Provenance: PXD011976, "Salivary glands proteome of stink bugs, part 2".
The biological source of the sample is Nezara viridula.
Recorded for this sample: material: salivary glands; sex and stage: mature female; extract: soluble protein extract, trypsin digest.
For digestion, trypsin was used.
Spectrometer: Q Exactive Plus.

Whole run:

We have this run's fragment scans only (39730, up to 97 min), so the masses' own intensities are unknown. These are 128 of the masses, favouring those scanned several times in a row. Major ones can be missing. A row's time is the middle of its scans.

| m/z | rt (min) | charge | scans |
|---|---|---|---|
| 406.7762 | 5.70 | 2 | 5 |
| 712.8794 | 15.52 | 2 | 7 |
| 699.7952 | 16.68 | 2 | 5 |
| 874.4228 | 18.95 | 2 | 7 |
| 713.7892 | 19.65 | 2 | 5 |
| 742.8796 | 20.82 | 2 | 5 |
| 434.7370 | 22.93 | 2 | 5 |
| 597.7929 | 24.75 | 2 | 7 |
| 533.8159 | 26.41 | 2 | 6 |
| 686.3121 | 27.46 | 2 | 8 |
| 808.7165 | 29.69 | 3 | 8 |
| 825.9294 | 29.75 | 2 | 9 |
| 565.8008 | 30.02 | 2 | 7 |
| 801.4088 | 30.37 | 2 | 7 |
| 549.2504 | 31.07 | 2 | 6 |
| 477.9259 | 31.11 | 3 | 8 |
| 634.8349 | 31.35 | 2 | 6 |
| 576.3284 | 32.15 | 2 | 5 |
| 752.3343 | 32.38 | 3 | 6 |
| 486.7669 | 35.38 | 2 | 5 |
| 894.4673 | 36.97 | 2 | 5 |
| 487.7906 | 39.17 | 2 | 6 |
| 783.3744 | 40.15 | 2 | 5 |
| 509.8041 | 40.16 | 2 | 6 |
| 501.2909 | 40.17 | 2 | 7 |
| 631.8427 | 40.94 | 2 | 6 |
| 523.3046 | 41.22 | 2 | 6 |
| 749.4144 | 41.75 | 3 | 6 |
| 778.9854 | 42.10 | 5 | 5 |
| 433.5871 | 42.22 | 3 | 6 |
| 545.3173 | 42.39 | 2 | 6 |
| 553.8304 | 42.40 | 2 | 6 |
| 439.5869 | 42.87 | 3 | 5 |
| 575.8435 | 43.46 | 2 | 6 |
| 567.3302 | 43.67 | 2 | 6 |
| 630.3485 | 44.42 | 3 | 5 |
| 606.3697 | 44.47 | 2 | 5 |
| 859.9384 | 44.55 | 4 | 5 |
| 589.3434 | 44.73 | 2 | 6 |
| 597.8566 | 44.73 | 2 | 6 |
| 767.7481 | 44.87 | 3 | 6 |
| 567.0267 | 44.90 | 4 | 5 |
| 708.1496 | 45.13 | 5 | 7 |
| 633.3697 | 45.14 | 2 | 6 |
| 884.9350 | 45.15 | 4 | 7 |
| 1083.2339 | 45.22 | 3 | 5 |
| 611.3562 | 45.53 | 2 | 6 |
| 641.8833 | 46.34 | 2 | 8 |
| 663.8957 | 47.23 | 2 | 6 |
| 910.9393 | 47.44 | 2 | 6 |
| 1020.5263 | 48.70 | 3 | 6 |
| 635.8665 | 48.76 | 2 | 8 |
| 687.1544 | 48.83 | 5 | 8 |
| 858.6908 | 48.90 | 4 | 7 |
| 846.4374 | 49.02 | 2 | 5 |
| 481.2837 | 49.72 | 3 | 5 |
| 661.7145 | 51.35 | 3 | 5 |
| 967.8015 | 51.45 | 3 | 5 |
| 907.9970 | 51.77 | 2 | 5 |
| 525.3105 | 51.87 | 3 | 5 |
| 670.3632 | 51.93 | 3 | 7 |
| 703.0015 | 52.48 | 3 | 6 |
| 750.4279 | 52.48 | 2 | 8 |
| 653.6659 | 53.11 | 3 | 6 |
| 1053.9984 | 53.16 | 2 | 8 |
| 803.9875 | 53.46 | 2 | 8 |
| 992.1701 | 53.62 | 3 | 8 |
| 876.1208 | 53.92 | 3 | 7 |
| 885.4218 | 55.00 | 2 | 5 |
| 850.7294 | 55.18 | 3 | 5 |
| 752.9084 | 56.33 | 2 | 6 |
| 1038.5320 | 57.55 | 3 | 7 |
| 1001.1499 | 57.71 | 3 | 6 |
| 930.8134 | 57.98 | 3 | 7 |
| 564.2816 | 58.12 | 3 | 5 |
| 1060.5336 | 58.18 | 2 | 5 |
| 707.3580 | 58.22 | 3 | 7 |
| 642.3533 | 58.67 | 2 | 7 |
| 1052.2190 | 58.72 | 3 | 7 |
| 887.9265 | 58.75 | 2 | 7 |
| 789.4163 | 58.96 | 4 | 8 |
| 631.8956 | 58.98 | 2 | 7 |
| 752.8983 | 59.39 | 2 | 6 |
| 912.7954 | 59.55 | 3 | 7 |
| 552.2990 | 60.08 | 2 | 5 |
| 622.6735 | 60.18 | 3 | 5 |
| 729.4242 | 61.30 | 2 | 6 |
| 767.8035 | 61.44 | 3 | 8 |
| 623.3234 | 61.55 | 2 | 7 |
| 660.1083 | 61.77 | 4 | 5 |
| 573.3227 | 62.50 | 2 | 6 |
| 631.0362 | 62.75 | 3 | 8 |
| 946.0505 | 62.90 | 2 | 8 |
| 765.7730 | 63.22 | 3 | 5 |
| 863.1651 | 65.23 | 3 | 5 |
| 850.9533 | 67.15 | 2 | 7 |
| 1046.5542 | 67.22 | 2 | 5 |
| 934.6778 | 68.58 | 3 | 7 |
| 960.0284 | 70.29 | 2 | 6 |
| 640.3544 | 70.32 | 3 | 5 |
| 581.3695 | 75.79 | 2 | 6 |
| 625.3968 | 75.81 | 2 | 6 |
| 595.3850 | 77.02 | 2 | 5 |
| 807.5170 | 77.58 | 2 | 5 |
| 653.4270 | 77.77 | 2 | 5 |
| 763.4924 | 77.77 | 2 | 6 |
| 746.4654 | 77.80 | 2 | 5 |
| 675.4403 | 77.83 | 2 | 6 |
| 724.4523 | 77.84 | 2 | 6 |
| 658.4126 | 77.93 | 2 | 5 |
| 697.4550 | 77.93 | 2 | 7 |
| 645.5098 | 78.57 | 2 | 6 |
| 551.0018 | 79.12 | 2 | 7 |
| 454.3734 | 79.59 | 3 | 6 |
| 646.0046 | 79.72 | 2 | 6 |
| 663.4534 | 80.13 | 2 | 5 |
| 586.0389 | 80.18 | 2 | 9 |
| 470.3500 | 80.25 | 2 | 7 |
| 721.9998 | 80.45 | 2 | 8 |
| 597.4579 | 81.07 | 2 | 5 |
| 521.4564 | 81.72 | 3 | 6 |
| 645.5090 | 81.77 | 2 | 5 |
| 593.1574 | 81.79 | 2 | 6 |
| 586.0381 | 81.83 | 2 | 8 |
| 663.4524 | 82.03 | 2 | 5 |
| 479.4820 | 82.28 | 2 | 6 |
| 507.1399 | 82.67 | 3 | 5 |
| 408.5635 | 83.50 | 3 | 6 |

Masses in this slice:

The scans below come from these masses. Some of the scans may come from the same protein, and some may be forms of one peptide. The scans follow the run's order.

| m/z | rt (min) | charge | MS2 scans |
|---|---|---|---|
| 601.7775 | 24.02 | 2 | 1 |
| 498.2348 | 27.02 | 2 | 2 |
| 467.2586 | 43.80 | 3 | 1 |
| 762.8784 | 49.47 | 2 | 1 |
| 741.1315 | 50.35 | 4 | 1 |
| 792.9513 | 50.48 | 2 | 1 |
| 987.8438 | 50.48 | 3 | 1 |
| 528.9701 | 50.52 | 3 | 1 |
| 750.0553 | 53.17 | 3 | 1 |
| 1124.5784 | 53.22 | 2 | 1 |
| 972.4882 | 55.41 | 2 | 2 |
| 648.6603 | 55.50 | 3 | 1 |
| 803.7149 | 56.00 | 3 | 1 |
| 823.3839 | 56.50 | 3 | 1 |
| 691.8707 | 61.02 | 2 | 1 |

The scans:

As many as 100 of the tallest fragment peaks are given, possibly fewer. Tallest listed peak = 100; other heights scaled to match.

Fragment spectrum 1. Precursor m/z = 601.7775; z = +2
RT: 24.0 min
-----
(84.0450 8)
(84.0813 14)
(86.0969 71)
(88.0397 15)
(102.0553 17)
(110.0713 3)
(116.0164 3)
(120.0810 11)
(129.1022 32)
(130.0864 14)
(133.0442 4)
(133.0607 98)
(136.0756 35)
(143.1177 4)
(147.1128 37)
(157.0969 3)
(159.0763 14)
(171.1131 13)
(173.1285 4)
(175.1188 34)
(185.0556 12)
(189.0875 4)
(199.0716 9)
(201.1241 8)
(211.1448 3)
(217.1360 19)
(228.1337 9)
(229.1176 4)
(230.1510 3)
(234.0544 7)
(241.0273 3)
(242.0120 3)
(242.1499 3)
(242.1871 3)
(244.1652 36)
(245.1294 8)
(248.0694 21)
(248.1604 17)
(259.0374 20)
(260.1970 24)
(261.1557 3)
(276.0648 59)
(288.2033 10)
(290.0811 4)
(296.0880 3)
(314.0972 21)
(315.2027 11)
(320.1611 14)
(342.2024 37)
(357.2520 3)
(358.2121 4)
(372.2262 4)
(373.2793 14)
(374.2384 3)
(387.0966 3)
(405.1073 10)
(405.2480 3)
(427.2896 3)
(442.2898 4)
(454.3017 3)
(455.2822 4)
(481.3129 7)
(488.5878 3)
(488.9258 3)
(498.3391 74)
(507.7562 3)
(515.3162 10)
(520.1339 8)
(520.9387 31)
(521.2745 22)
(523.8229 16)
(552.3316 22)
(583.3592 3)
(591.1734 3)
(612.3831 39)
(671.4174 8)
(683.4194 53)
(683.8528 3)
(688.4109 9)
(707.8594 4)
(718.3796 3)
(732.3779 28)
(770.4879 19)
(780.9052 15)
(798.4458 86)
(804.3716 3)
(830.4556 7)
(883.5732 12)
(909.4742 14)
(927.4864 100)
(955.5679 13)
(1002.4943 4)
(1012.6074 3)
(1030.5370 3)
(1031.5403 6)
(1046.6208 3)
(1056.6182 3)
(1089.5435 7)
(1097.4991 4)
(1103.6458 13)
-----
What it could be:
1. DC[Carbamidomethyl]EDANPLIR, probability 99%
Peaks accounted for:
y1	175.1188
y2	288.2033
y4	498.3391
y5	612.3831
y6	683.4194
y7	798.4458
y8	927.4864
b2	276.0648
b3	405.1073
b4	520.1339
b5	591.1734
y4-NH3	481.3129
y8-H2O	909.4742
b3-H2O	387.0966
a1	88.0397
a2	248.0694
immonium E-H2O	84.0450
immonium L/I	86.0969
immonium E	102.0553
immonium C(cam)	133.0442

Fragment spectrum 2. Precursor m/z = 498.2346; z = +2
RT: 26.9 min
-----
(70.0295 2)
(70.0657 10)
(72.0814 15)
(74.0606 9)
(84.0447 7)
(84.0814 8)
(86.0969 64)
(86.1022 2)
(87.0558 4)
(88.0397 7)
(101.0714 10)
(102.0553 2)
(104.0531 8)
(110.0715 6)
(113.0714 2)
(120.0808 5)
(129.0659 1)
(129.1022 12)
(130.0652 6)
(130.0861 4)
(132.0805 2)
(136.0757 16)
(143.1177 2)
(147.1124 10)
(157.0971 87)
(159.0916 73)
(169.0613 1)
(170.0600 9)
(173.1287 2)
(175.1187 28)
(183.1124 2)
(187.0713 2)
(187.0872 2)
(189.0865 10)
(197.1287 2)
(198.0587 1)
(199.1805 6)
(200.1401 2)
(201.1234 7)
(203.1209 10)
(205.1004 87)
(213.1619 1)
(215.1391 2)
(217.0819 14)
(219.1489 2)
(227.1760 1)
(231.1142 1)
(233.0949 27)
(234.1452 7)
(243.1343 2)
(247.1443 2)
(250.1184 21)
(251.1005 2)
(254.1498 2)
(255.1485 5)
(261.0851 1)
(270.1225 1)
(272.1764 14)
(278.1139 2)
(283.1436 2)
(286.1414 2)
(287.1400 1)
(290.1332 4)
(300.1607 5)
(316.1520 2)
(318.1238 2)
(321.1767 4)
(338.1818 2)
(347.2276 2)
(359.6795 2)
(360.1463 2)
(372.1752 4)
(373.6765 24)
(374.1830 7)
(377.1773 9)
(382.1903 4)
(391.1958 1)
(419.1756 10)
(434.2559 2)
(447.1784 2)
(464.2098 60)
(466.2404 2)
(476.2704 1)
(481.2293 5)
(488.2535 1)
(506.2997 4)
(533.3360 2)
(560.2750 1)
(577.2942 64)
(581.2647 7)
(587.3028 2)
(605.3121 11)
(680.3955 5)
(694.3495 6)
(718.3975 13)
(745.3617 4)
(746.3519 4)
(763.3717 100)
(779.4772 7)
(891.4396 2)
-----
What it could be:
1. TMWLSSDR, probability 99%
Peaks accounted for:
y1	175.1187
y3	377.1773
y4	464.2098
y5	577.2942
y6	763.3717
y6 2+	382.1903
b2	233.0949
b3	419.1756
y4-NH3	447.1784
y6-H2O	745.3617
y6-NH3	746.3519
y6-NH3 2+	373.6765
a1	74.0606
a2	205.1004
LS-CO internal	173.1287
LS-H2O internal	183.1124
LS internal	201.1234
immonium L/I	86.0969
immonium D	88.0397
immonium M	104.0531
immonium W	159.0916

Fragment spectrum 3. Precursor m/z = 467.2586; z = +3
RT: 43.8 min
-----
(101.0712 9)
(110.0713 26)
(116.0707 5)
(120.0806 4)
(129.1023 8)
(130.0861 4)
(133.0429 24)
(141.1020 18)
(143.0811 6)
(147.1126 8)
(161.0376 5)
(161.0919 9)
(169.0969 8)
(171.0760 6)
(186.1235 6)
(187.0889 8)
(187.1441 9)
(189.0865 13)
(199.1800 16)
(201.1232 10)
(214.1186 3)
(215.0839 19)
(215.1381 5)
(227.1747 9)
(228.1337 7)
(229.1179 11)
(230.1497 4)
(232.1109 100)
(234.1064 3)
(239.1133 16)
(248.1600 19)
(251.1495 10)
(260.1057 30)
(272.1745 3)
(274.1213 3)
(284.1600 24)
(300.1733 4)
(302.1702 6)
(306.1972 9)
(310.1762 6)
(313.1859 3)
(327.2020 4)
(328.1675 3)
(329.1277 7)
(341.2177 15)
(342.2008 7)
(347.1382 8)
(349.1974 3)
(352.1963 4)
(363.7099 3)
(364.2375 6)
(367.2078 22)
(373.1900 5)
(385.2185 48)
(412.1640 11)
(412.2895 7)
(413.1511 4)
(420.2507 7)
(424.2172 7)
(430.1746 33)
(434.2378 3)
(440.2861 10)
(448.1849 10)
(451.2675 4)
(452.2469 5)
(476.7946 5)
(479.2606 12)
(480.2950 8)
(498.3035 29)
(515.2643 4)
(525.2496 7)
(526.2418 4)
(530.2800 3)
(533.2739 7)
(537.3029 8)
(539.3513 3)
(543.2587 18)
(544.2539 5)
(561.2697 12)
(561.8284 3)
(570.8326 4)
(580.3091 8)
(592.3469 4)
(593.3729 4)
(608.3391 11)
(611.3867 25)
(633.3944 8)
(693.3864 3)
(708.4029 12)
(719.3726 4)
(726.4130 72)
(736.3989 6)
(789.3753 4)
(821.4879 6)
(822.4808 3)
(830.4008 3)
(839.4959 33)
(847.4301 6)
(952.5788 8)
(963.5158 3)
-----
What it could be:
1. C[Carbamidomethyl]VSTLLDLIHTK, probability 99%
Peaks accounted for:
y1	147.1126
y2	248.1600
y3	385.2185
y4	498.3035
y5	611.3867
y5 2+	306.1972
y6	726.4130
y6 2+	363.7099
y7	839.4959
y7 2+	420.2507
y8	952.5788
y8 2+	476.7946
y10 2+	570.8326
b2	260.1057
b3	347.1382
b4	448.1849
b5	561.2697
b7	789.3753
y1-H2O	129.1023
y1-NH3	130.0861
y2-H2O	230.1497
y2-NH3 2+	116.0707
y3-H2O	367.2078
y4-H2O	480.2950
y5-H2O	593.3729
y6-H2O	708.4029
y7-H2O	821.4879
y10-H2O 2+	561.8284
b3-H2O	329.1277
b4-H2O	430.1746
b5-H2O	543.2587
a1	133.0429
a2	232.1109
a5	533.2739
ST-CO internal	161.0919
ST-H2O internal	171.0760
TL-CO internal	187.1441
ST internal	189.0865
LL-CO internal	199.1800
LD-CO internal	201.1232
TL internal	215.1381
LL internal	227.1747
LD internal	229.1179
HT internal	239.1133
IH internal	251.1495
STL-H2O internal	284.1600
STL internal	302.1702
LLD internal	342.2008
IHT internal	352.1963
DLIH internal	479.2606
immonium H	110.0713

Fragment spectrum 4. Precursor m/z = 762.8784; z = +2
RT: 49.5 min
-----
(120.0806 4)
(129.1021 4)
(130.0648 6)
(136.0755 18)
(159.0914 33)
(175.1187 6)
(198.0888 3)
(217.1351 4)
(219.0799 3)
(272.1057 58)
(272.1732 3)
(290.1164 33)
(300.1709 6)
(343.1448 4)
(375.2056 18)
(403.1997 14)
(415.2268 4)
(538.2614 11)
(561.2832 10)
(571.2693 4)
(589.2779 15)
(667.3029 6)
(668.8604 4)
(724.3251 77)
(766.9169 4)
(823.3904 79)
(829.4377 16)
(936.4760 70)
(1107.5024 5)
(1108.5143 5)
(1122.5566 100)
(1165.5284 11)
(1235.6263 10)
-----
What it could be:
1. ASMIWIVGEYAER, probability 99%
Peaks accounted for:
y1	175.1187
y4	538.2614
y5	667.3029
y6	724.3251
y7	823.3904
y8	936.4760
y9	1122.5566
b3	290.1164
b4	403.1997
b5	589.2779
b3-H2O	272.1057
b5-H2O	571.2693
a4	375.2056
a5	561.2832
SM internal	219.0799
IW-CO internal	272.1732
IW internal	300.1709
immonium Y	136.0755
immonium W	159.0914

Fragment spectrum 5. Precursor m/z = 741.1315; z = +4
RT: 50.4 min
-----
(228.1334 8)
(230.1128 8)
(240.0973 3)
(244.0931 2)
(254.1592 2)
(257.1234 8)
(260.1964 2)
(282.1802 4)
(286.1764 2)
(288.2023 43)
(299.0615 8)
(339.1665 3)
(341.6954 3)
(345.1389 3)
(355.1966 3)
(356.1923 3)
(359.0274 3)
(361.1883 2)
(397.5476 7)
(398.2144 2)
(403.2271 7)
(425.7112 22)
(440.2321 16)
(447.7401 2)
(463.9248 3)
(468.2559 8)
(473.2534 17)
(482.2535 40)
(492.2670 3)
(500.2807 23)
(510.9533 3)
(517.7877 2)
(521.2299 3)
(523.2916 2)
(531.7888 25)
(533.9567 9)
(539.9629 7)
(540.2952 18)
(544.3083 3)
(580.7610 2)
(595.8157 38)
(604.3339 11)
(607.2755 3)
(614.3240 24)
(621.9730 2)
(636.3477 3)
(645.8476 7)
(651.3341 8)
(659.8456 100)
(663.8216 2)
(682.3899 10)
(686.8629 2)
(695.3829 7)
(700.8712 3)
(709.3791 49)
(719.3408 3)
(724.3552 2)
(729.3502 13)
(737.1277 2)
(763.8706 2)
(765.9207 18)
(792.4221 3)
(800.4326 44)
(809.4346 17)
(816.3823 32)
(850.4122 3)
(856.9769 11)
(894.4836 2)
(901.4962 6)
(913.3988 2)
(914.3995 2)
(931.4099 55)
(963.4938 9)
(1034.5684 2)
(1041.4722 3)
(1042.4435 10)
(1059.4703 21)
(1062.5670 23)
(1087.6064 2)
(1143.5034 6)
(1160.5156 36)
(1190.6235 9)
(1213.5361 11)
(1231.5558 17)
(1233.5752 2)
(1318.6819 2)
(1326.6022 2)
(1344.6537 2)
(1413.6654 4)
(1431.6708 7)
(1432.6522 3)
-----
What it could be:
1. RPTHTQELVQQVLSLATQDSDNPDLR, probability 99%
Peaks accounted for:
y2	288.2023
y3	403.2271
y4	500.2807
y5	614.3240
y6	729.3502
y7	816.3823
y8	931.4099
y9	1059.4703
y10	1160.5156
y10 2+	580.7610
y11	1231.5558
y13	1431.6708
b2	254.1592
b4	492.2670
b6 2+	361.1883
b7	850.4122
b7 2+	425.7112
b8	963.4938
b8 2+	482.2535
b9	1062.5670
b9 2+	531.7888
b10	1190.6235
b10 2+	595.8157
b10 3+	397.5476
b11	1318.6819
b11 2+	659.8456
b11 3+	440.2321
b12 2+	709.3791
b12 3+	473.2534
b13 2+	765.9207
b13 3+	510.9533
b14 2+	809.4346
b14 3+	539.9629
b16 2+	901.4962
y8-H2O	913.3988
y9-NH3	1042.4435
y9-H2O 2+	521.2299
y11-H2O	1213.5361
y11-H2O 2+	607.2755
y12-H2O 2+	663.8216
y13-H2O	1413.6654
y14-H2O 2+	763.8706
b11-NH3 2+	651.3341
b12-NH3 2+	700.8712
b14-H2O 2+	800.4326
b15-H2O 2+	856.9769
a9	1034.5684
VQ internal	228.1334
TQ internal	230.1128
QD internal	244.0931
QQ internal	257.1234
LAT internal	286.1764
TQD internal	345.1389
VQQ internal	356.1923
y8-H2O isotope	914.3995

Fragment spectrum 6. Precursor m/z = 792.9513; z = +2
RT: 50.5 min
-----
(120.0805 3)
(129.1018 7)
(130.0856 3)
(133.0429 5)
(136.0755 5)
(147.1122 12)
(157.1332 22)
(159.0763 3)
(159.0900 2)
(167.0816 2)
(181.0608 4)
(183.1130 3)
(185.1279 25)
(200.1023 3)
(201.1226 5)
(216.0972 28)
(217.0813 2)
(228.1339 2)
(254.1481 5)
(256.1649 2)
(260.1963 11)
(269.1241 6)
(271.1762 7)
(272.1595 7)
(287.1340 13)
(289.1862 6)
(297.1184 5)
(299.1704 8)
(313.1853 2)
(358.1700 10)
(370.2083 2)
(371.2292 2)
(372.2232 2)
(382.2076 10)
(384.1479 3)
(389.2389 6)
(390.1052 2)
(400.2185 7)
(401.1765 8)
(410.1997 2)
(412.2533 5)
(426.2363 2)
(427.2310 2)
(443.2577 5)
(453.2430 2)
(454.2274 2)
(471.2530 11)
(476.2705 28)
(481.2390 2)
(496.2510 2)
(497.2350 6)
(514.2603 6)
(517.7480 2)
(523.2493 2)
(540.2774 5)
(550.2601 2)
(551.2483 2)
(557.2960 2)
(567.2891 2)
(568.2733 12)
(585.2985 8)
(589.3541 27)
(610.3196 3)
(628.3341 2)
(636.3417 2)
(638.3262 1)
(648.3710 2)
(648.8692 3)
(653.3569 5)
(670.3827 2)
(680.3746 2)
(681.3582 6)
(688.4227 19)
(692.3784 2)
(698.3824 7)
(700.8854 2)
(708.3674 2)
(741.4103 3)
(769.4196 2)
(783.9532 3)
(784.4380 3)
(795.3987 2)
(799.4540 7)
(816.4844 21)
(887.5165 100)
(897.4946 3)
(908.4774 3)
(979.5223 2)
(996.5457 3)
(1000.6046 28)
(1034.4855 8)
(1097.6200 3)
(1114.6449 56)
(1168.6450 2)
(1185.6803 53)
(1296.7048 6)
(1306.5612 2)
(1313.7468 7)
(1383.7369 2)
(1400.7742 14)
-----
What it could be:
1. LASQANIAQVLSELK, probability 99%
Peaks accounted for:
y1	147.1122
y2	260.1963
y3	389.2389
y4	476.2705
y5	589.3541
y6	688.4227
y7	816.4844
y8	887.5165
y9	1000.6046
y10	1114.6449
y11	1185.6803
y12	1313.7468
y13	1400.7742
y13 2+	700.8854
b2	185.1279
b3	272.1595
b4	400.2185
b5	471.2530
b6	585.2985
b7	698.3824
b8	769.4196
b10	996.5457
y1-H2O	129.1018
y1-NH3	130.0856
y3-H2O	371.2292
y7-NH3	799.4540
y10-NH3	1097.6200
y11-NH3	1168.6450
y12-NH3	1296.7048
y12-H2O 2+	648.3710
y13-NH3	1383.7369
y13-NH3 2+	692.3784
b3-H2O	254.1481
b4-H2O	382.2076
b5-H2O	453.2430
b5-NH3	454.2274
b6-H2O	567.2891
b6-NH3	568.2733
b7-H2O	680.3746
b7-NH3	681.3582
b10-NH3	979.5223
a2	157.1332
a4	372.2232
a5	443.2577
a7	670.3827
precursor-NH3 2+	784.4380
AS internal	159.0763
LS-H2O internal	183.1130
QA internal	200.1023
LS internal	201.1226
SQ internal	216.0972
SE internal	217.0813
NI internal	228.1339
ASQ-H2O internal	269.1241
ASQ internal	287.1340
ANI internal	299.1704
IAQ internal	313.1853
ASQA internal	358.1700
ANIA internal	370.2083
SQAN internal	401.1765
IAQV internal	412.2533
QANI internal	427.2310
y12-H2O 2+ isotope	648.8692

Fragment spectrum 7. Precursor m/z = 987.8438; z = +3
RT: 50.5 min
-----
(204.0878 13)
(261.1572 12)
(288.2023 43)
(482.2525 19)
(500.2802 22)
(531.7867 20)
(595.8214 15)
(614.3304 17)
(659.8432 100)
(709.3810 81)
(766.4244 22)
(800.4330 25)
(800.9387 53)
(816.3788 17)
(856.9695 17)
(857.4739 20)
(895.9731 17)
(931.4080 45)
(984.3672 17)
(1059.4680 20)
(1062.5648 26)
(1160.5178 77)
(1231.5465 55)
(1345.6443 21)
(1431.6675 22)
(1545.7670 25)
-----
Same neutral mass as scan 5, at another charge and at about the same time. Recurring here: scan 5's y4, y5, y7, y8, y9, y10, y11 and y13.
What it could be:
1. RPTHTQELVQQVLSLATQDSDNPDLR, probability 99%
Peaks accounted for:
y2	288.2023
y4	500.2802
y5	614.3304
y7	816.3788
y8	931.4080
y9	1059.4680
y10	1160.5178
y11	1231.5465
y13	1431.6675
b8 2+	482.2525
b9	1062.5648
b9 2+	531.7867
b10 2+	595.8214
b11 2+	659.8432
b12 2+	709.3810
b14-H2O 2+	800.4330
b15-H2O 2+	856.9695
b15-NH3 2+	857.4739

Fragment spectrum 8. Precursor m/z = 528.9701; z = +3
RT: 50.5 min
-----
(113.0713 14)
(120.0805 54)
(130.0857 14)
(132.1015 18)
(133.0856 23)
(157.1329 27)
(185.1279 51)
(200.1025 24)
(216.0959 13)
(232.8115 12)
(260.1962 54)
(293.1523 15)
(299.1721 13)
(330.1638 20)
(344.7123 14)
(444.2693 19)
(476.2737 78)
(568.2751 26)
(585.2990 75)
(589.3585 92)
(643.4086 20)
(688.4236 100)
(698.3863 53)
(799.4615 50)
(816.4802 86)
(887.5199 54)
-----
Same neutral mass as scan 6, in a different charge state and at about the same time. Recurring here: that scan's b6, b7, y2, y4, y5, y6, y7 and y8.
What it could be:
1. LASQANIAQVLSELK, probability 99%
Peaks accounted for:
y2	260.1962
y4	476.2737
y5	589.3585
y6	688.4236
y6 2+	344.7123
y7	816.4802
y8	887.5199
y8 2+	444.2693
b2	185.1279
b6	585.2990
b7	698.3863
y1-NH3	130.0857
y7-NH3	799.4615
b6-NH3	568.2751
a2	157.1329
QA internal	200.1025
SQ internal	216.0959
ANI internal	299.1721
LSE internal	330.1638

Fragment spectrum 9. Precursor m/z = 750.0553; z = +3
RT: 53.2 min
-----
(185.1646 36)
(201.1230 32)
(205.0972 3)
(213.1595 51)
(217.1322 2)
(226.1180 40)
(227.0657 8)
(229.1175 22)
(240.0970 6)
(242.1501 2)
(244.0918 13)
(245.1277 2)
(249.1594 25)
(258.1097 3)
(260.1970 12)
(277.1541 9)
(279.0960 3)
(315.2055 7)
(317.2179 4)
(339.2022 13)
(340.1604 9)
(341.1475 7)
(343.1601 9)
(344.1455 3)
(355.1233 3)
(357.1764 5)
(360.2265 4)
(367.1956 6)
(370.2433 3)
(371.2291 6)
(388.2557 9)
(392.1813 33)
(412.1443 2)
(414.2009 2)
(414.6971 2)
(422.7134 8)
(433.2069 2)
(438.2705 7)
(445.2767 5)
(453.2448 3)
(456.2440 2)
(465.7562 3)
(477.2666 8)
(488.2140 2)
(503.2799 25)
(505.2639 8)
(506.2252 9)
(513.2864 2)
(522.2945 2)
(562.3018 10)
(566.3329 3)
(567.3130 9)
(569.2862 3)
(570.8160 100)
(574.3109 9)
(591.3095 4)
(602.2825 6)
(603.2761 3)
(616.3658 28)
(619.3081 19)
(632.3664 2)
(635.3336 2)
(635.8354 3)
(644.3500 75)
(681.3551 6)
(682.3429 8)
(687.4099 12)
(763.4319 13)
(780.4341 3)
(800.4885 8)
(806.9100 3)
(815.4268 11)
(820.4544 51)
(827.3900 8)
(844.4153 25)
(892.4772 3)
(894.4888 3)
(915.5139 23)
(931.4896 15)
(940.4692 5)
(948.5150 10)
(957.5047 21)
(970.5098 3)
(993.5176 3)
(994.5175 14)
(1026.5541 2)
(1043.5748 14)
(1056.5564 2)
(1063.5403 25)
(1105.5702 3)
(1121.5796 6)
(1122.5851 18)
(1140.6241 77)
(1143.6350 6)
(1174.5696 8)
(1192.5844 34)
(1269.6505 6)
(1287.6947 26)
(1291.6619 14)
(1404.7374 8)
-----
What it could be:
1. LYDINPQLVEDQGFLDQLK, probability 99%
Peaks accounted for:
y2	260.1970
y3	388.2557
y4	503.2799
y5	616.3658
y6	763.4319
y7	820.4544
y8	948.5150
y9	1063.5403
y10	1192.5844
y11	1291.6619
y12	1404.7374
y14 2+	815.4268
b2	277.1541
b3	392.1813
b4	505.2639
b5	619.3081
b7	844.4153
b8	957.5047
y3-H2O	370.2433
y3-NH3	371.2291
y8-NH3	931.4896
y8-H2O 2+	465.7562
y10-H2O	1174.5696
y14-NH3 2+	806.9100
b5-NH3	602.2825
b7-NH3	827.3900
b8-NH3	940.4692
a2	249.1594
a4	477.2666
a5	591.3095
PQL internal	339.2022
NPQ internal	340.1604
DIN internal	343.1601
VED internal	344.1455
LDQ internal	357.1764
GFLD internal	433.2069
PQLV internal	438.2705
INPQ internal	453.2448
YDIN internal	506.2252
PQLVE internal	567.3130
PQLVED internal	682.3429
Likely co-fragmented peptide: LVFPQDLLEQGLK/2 at m/z 750.43, with b2 213.1595, y3 317.2179, b3 360.2265, y4 445.2767, y7 800.4885, y8 915.5139, y9 1043.5748, y10 1140.6241, y11 1287.6947

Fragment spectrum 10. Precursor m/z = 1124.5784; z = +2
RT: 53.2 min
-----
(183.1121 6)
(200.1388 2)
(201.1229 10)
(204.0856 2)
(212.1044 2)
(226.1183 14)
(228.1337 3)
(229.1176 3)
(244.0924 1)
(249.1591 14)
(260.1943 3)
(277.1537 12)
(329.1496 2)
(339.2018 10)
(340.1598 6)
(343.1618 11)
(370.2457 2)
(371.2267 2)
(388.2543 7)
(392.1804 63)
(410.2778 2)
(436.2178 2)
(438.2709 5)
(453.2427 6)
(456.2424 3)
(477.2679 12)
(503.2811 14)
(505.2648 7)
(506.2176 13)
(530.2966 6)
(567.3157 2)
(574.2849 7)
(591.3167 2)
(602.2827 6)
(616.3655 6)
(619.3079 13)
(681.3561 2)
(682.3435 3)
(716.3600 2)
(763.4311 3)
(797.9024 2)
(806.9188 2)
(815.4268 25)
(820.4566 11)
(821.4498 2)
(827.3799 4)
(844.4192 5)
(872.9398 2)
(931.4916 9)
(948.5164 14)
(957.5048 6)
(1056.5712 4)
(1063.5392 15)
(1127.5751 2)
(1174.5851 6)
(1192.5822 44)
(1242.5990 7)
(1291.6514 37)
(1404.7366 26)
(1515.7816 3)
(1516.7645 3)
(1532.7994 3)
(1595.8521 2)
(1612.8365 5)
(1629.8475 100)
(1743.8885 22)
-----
The same neutral mass as scan 9, at another charge and at about the same time. Shared peaks include that scan's y6, y7, y8, y9, y10, y11, y12 and y14 2+.
What it could be:
1. LYDINPQLVEDQGFLDQLK, probability 99%
Peaks accounted for:
y2	260.1943
y3	388.2543
y4	503.2811
y5	616.3655
y6	763.4311
y7	820.4566
y8	948.5164
y9	1063.5392
y10	1192.5822
y11	1291.6514
y12	1404.7366
y13	1532.7994
y14	1629.8475
y14 2+	815.4268
y15	1743.8885
b2	277.1537
b3	392.1804
b4	505.2648
b5	619.3079
b6	716.3600
b7	844.4192
b8	957.5048
b9	1056.5712
y3-H2O	370.2457
y3-NH3	371.2267
y8-NH3	931.4916
y14-NH3 2+	806.9188
b5-NH3	602.2827
a2	249.1591
a4	477.2679
a5	591.3167
IN-CO internal	200.1388
DI-CO internal	201.1229
NP internal	212.1044
PQ internal	226.1183
IN internal	228.1337
DI internal	229.1176
DQ internal	244.0924
PQL internal	339.2018
NPQ internal	340.1598
DIN internal	343.1618
PQLV internal	438.2709
INPQ internal	453.2427
PQLVE internal	567.3157
PQLVED internal	682.3435

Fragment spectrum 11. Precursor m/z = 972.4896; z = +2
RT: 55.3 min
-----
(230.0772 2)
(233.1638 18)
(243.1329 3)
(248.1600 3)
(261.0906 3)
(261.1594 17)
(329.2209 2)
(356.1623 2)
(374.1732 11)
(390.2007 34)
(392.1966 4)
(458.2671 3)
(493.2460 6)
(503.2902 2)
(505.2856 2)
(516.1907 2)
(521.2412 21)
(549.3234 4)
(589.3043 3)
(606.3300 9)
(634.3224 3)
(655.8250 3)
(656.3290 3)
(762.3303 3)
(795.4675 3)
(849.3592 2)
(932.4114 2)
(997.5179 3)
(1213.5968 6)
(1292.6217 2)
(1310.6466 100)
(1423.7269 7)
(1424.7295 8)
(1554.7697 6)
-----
What it could be:
1. FLEMLPSESDFVSTLTK, probability 99%
Peaks accounted for:
y2	248.1600
y5	549.3234
y9	997.5179
y11	1213.5968
y12	1310.6466
y12 2+	655.8250
y13	1423.7269
y14	1554.7697
b2	261.1594
b3	390.2007
b4	521.2412
b5	634.3224
a2	233.1638
a4	493.2460
a5	606.3300
LE internal	243.1329
EM internal	261.0906
LEM-H2O internal	356.1623
LEM internal	374.1732
PSESD internal	516.1907
y12 2+ isotope	656.3290
y13 isotope	1424.7295

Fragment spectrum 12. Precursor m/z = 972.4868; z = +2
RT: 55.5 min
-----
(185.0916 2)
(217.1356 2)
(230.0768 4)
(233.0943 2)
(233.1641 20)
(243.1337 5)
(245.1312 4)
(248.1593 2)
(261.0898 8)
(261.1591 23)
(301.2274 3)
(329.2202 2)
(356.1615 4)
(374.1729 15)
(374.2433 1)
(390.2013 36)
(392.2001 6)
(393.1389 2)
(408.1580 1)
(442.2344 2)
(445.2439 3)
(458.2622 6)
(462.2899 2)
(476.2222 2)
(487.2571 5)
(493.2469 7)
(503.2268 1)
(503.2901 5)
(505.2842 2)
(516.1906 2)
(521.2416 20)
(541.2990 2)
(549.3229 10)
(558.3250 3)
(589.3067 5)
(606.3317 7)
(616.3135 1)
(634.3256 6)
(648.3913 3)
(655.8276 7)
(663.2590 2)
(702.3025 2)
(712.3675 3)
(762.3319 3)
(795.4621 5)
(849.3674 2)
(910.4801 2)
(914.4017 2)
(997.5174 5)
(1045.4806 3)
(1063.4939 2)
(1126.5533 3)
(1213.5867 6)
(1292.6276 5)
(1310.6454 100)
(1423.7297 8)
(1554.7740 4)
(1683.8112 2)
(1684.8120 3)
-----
The same precursor as scan 11 and at about the same time. The peaks in common include scan 11's y2, y5, y9, y11, y12, y12 2+, y13 and y14.
What it could be:
1. FLEMLPSESDFVSTLTK, probability 99%
Peaks accounted for:
y2	248.1593
y4	462.2899
y5	549.3229
y6	648.3913
y7	795.4621
y8	910.4801
y9	997.5174
y10	1126.5533
y11	1213.5867
y12	1310.6454
y12 2+	655.8276
y13	1423.7297
y13 2+	712.3675
y14	1554.7740
y15	1683.8112
b2	261.1591
b3	390.2013
b4	521.2416
b5	634.3256
y12-H2O	1292.6276
b4-H2O	503.2268
b5-H2O	616.3135
a2	233.1641
a4	493.2469
a5	606.3317
PS internal	185.0916
ML-CO internal	217.1356
EM-CO internal	233.0943
LE internal	243.1337
ML internal	245.1312
EM internal	261.0898
LEM-H2O internal	356.1615
LEM internal	374.1729
LEML internal	487.2571
PSESD internal	516.1906
PSESDF internal	663.2590
y15 isotope	1684.8120

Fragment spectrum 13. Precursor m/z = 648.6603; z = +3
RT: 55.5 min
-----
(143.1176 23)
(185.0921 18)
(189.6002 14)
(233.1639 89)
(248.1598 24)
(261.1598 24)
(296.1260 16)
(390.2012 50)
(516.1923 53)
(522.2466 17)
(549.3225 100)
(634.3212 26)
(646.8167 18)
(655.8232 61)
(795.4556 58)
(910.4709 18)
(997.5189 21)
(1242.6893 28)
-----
The same neutral mass as scan 12, in a different charge state and at about the same time. Recurring here: that scan's b3, b5, y2, y5, y7, y8, y9 and y12 2+.
What it could be:
1. FLEMLPSESDFVSTLTK, probability 99%
Peaks accounted for:
y2	248.1598
y5	549.3225
y7	795.4556
y8	910.4709
y9	997.5189
y12 2+	655.8232
b2	261.1598
b3	390.2012
b5	634.3212
y12-H2O 2+	646.8167
a2	233.1639
PS internal	185.0921
PSESD internal	516.1923

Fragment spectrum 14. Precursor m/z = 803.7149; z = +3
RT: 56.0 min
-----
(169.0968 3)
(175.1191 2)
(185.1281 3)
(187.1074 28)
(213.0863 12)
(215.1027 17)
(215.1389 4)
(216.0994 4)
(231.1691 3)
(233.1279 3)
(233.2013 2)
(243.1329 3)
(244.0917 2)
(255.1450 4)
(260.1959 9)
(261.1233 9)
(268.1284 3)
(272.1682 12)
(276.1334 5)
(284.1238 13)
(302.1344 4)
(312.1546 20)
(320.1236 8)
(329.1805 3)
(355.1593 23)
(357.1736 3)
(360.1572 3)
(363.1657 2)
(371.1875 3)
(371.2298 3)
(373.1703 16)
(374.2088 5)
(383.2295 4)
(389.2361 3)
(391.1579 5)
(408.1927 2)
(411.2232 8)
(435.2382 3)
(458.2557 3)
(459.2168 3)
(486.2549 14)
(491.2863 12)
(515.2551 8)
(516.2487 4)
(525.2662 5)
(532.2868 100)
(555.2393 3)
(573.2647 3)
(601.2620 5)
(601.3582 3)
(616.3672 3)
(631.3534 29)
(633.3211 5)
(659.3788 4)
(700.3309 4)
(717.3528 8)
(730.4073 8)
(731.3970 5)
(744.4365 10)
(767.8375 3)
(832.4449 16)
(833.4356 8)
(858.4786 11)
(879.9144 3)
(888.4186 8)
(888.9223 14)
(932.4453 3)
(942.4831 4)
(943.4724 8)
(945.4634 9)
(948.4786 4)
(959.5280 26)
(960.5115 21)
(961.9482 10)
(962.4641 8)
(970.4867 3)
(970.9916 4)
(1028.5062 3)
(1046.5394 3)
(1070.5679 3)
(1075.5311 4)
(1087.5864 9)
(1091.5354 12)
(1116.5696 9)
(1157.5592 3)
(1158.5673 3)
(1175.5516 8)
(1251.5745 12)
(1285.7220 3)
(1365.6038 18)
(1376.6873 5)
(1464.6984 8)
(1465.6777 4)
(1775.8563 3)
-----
What it could be: no reliable match

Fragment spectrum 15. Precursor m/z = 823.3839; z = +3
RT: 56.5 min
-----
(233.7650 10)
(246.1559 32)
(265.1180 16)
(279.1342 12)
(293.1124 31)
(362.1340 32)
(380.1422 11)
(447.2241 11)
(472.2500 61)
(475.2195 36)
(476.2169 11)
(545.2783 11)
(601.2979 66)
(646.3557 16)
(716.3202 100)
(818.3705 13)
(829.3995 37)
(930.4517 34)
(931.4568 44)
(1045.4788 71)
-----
What it could be:
1. YESIISTLC[Carbamidomethyl]ENLDTLDEPEAR, probability 90%
Peaks accounted for:
y2	246.1559
y4	472.2500
y5	601.2979
y6	716.3202
y7	829.3995
y8	930.4517
y9	1045.4788
b2	293.1124
b3	380.1422
b3-H2O	362.1340
b4-H2O	475.2195
a2	265.1180

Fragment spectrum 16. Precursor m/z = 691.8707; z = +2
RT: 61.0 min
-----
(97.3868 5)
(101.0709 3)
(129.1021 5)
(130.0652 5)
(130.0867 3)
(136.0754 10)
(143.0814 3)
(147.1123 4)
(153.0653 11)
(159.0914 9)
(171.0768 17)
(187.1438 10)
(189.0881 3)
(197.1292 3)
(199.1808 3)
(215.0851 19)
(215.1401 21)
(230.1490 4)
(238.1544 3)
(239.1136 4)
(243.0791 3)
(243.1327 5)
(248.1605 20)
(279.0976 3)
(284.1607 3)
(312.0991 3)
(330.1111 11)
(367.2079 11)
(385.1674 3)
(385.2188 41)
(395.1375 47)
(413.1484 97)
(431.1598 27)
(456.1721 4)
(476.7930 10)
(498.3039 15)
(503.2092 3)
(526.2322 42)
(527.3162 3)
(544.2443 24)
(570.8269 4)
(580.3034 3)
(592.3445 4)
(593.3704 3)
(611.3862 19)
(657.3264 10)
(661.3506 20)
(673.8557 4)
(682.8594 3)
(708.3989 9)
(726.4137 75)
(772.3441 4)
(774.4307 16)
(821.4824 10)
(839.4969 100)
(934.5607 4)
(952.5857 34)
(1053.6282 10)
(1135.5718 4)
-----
Compared with scan 3, the neutral mass is about 17.03 Da lighter. The peaks in common include scan 3's y3, y4, y5, y6, y7, y8, y8 2+ and y10 2+. Moved by the same mass: that scan's b2 to 243.0791, b3 to 330.1111, b4 to 431.1598, b5 to 544.2443, b7 to 772.3441.
What it could be:
1. C[Pyro-carbamidomethyl]VSTLLDLIHTK, probability 75%
Peaks accounted for:
y1	147.1123
y2	248.1605
y3	385.2188
y4	498.3039
y5	611.3862
y6	726.4137
y7	839.4969
y8	952.5857
y8 2+	476.7930
y9	1053.6282
y9 2+	527.3162
y10 2+	570.8269
b2	243.0791
b3	330.1111
b4	431.1598
b5	544.2443
b6	657.3264
b7	772.3441
b10	1135.5718
y1-H2O	129.1021
y1-NH3	130.0867
y2-H2O	230.1490
y3-H2O	367.2079
y5-H2O	593.3704
y6-H2O	708.3989
y7-H2O	821.4824
y8-H2O	934.5607
b3-H2O	312.0991
b4-H2O	413.1484
b5-H2O	526.2322
a2	215.0851
precursor-H2O 2+	682.8594
ST-H2O internal	171.0768
TL-CO internal	187.1438
ST internal	189.0881
TL-H2O internal	197.1292
TL internal	215.1401
HT internal	239.1136

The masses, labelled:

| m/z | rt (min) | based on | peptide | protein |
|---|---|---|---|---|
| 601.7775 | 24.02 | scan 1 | DC[Carbamidomethyl]EDANPLIR | AP complex subunit beta (A0A9P0MS76) |
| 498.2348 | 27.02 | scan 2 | TMWLSSDR | AP complex subunit beta (A0A9P0MS76) |
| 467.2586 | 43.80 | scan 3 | C[Carbamidomethyl]VSTLLDLIHTK | AP complex subunit beta (A0A9P0MS76) |
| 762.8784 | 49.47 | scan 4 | ASMIWIVGEYAER | AP complex subunit beta (A0A9P0MS76) |
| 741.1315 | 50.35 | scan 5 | RPTHTQELVQQVLSLATQDSDNPDLR | AP complex subunit beta (A0A9P0MS76) |
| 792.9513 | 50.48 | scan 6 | LASQANIAQVLSELK | AP complex subunit beta (A0A9P0MS76) |
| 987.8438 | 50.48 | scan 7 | RPTHTQELVQQVLSLATQDSDNPDLR | AP complex subunit beta (A0A9P0MS76) |
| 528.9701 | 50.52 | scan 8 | LASQANIAQVLSELK | AP complex subunit beta (A0A9P0MS76) |
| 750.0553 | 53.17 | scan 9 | LYDINPQLVEDQGFLDQLK | AP complex subunit beta (A0A9P0MS76) |
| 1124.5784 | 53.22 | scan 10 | LYDINPQLVEDQGFLDQLK | AP complex subunit beta (A0A9P0MS76) |
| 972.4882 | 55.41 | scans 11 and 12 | FLEMLPSESDFVSTLTK | AP complex subunit beta (A0A9P0MS76) |
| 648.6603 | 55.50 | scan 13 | FLEMLPSESDFVSTLTK | AP complex subunit beta (A0A9P0MS76) |
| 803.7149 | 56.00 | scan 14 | unknown | - |
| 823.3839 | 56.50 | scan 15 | YESIISTLC[Carbamidomethyl]ENLDTLDEPEAR | AP complex subunit beta (A0A9P0MS76) |
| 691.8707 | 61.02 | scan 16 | C[Pyro-carbamidomethyl]VSTLLDLIHTK (uncertain) | AP complex subunit beta (A0A9P0MS76), if the peptide is right |

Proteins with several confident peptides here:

- Scans 1, 2, 3, 4, 5, 6, 7, 8, 9, 10, 11, 12, 13 and 15: 9 peptides of AP complex subunit beta (NEZAVI_LOCUS11717, A0A9P0MS76). These scans cover residues 94-103, 148-166, 267-283, 346-360, 392-403, 426-459, 496-521 and 687-694 of its 912 residues. Scan 16 may belong here too.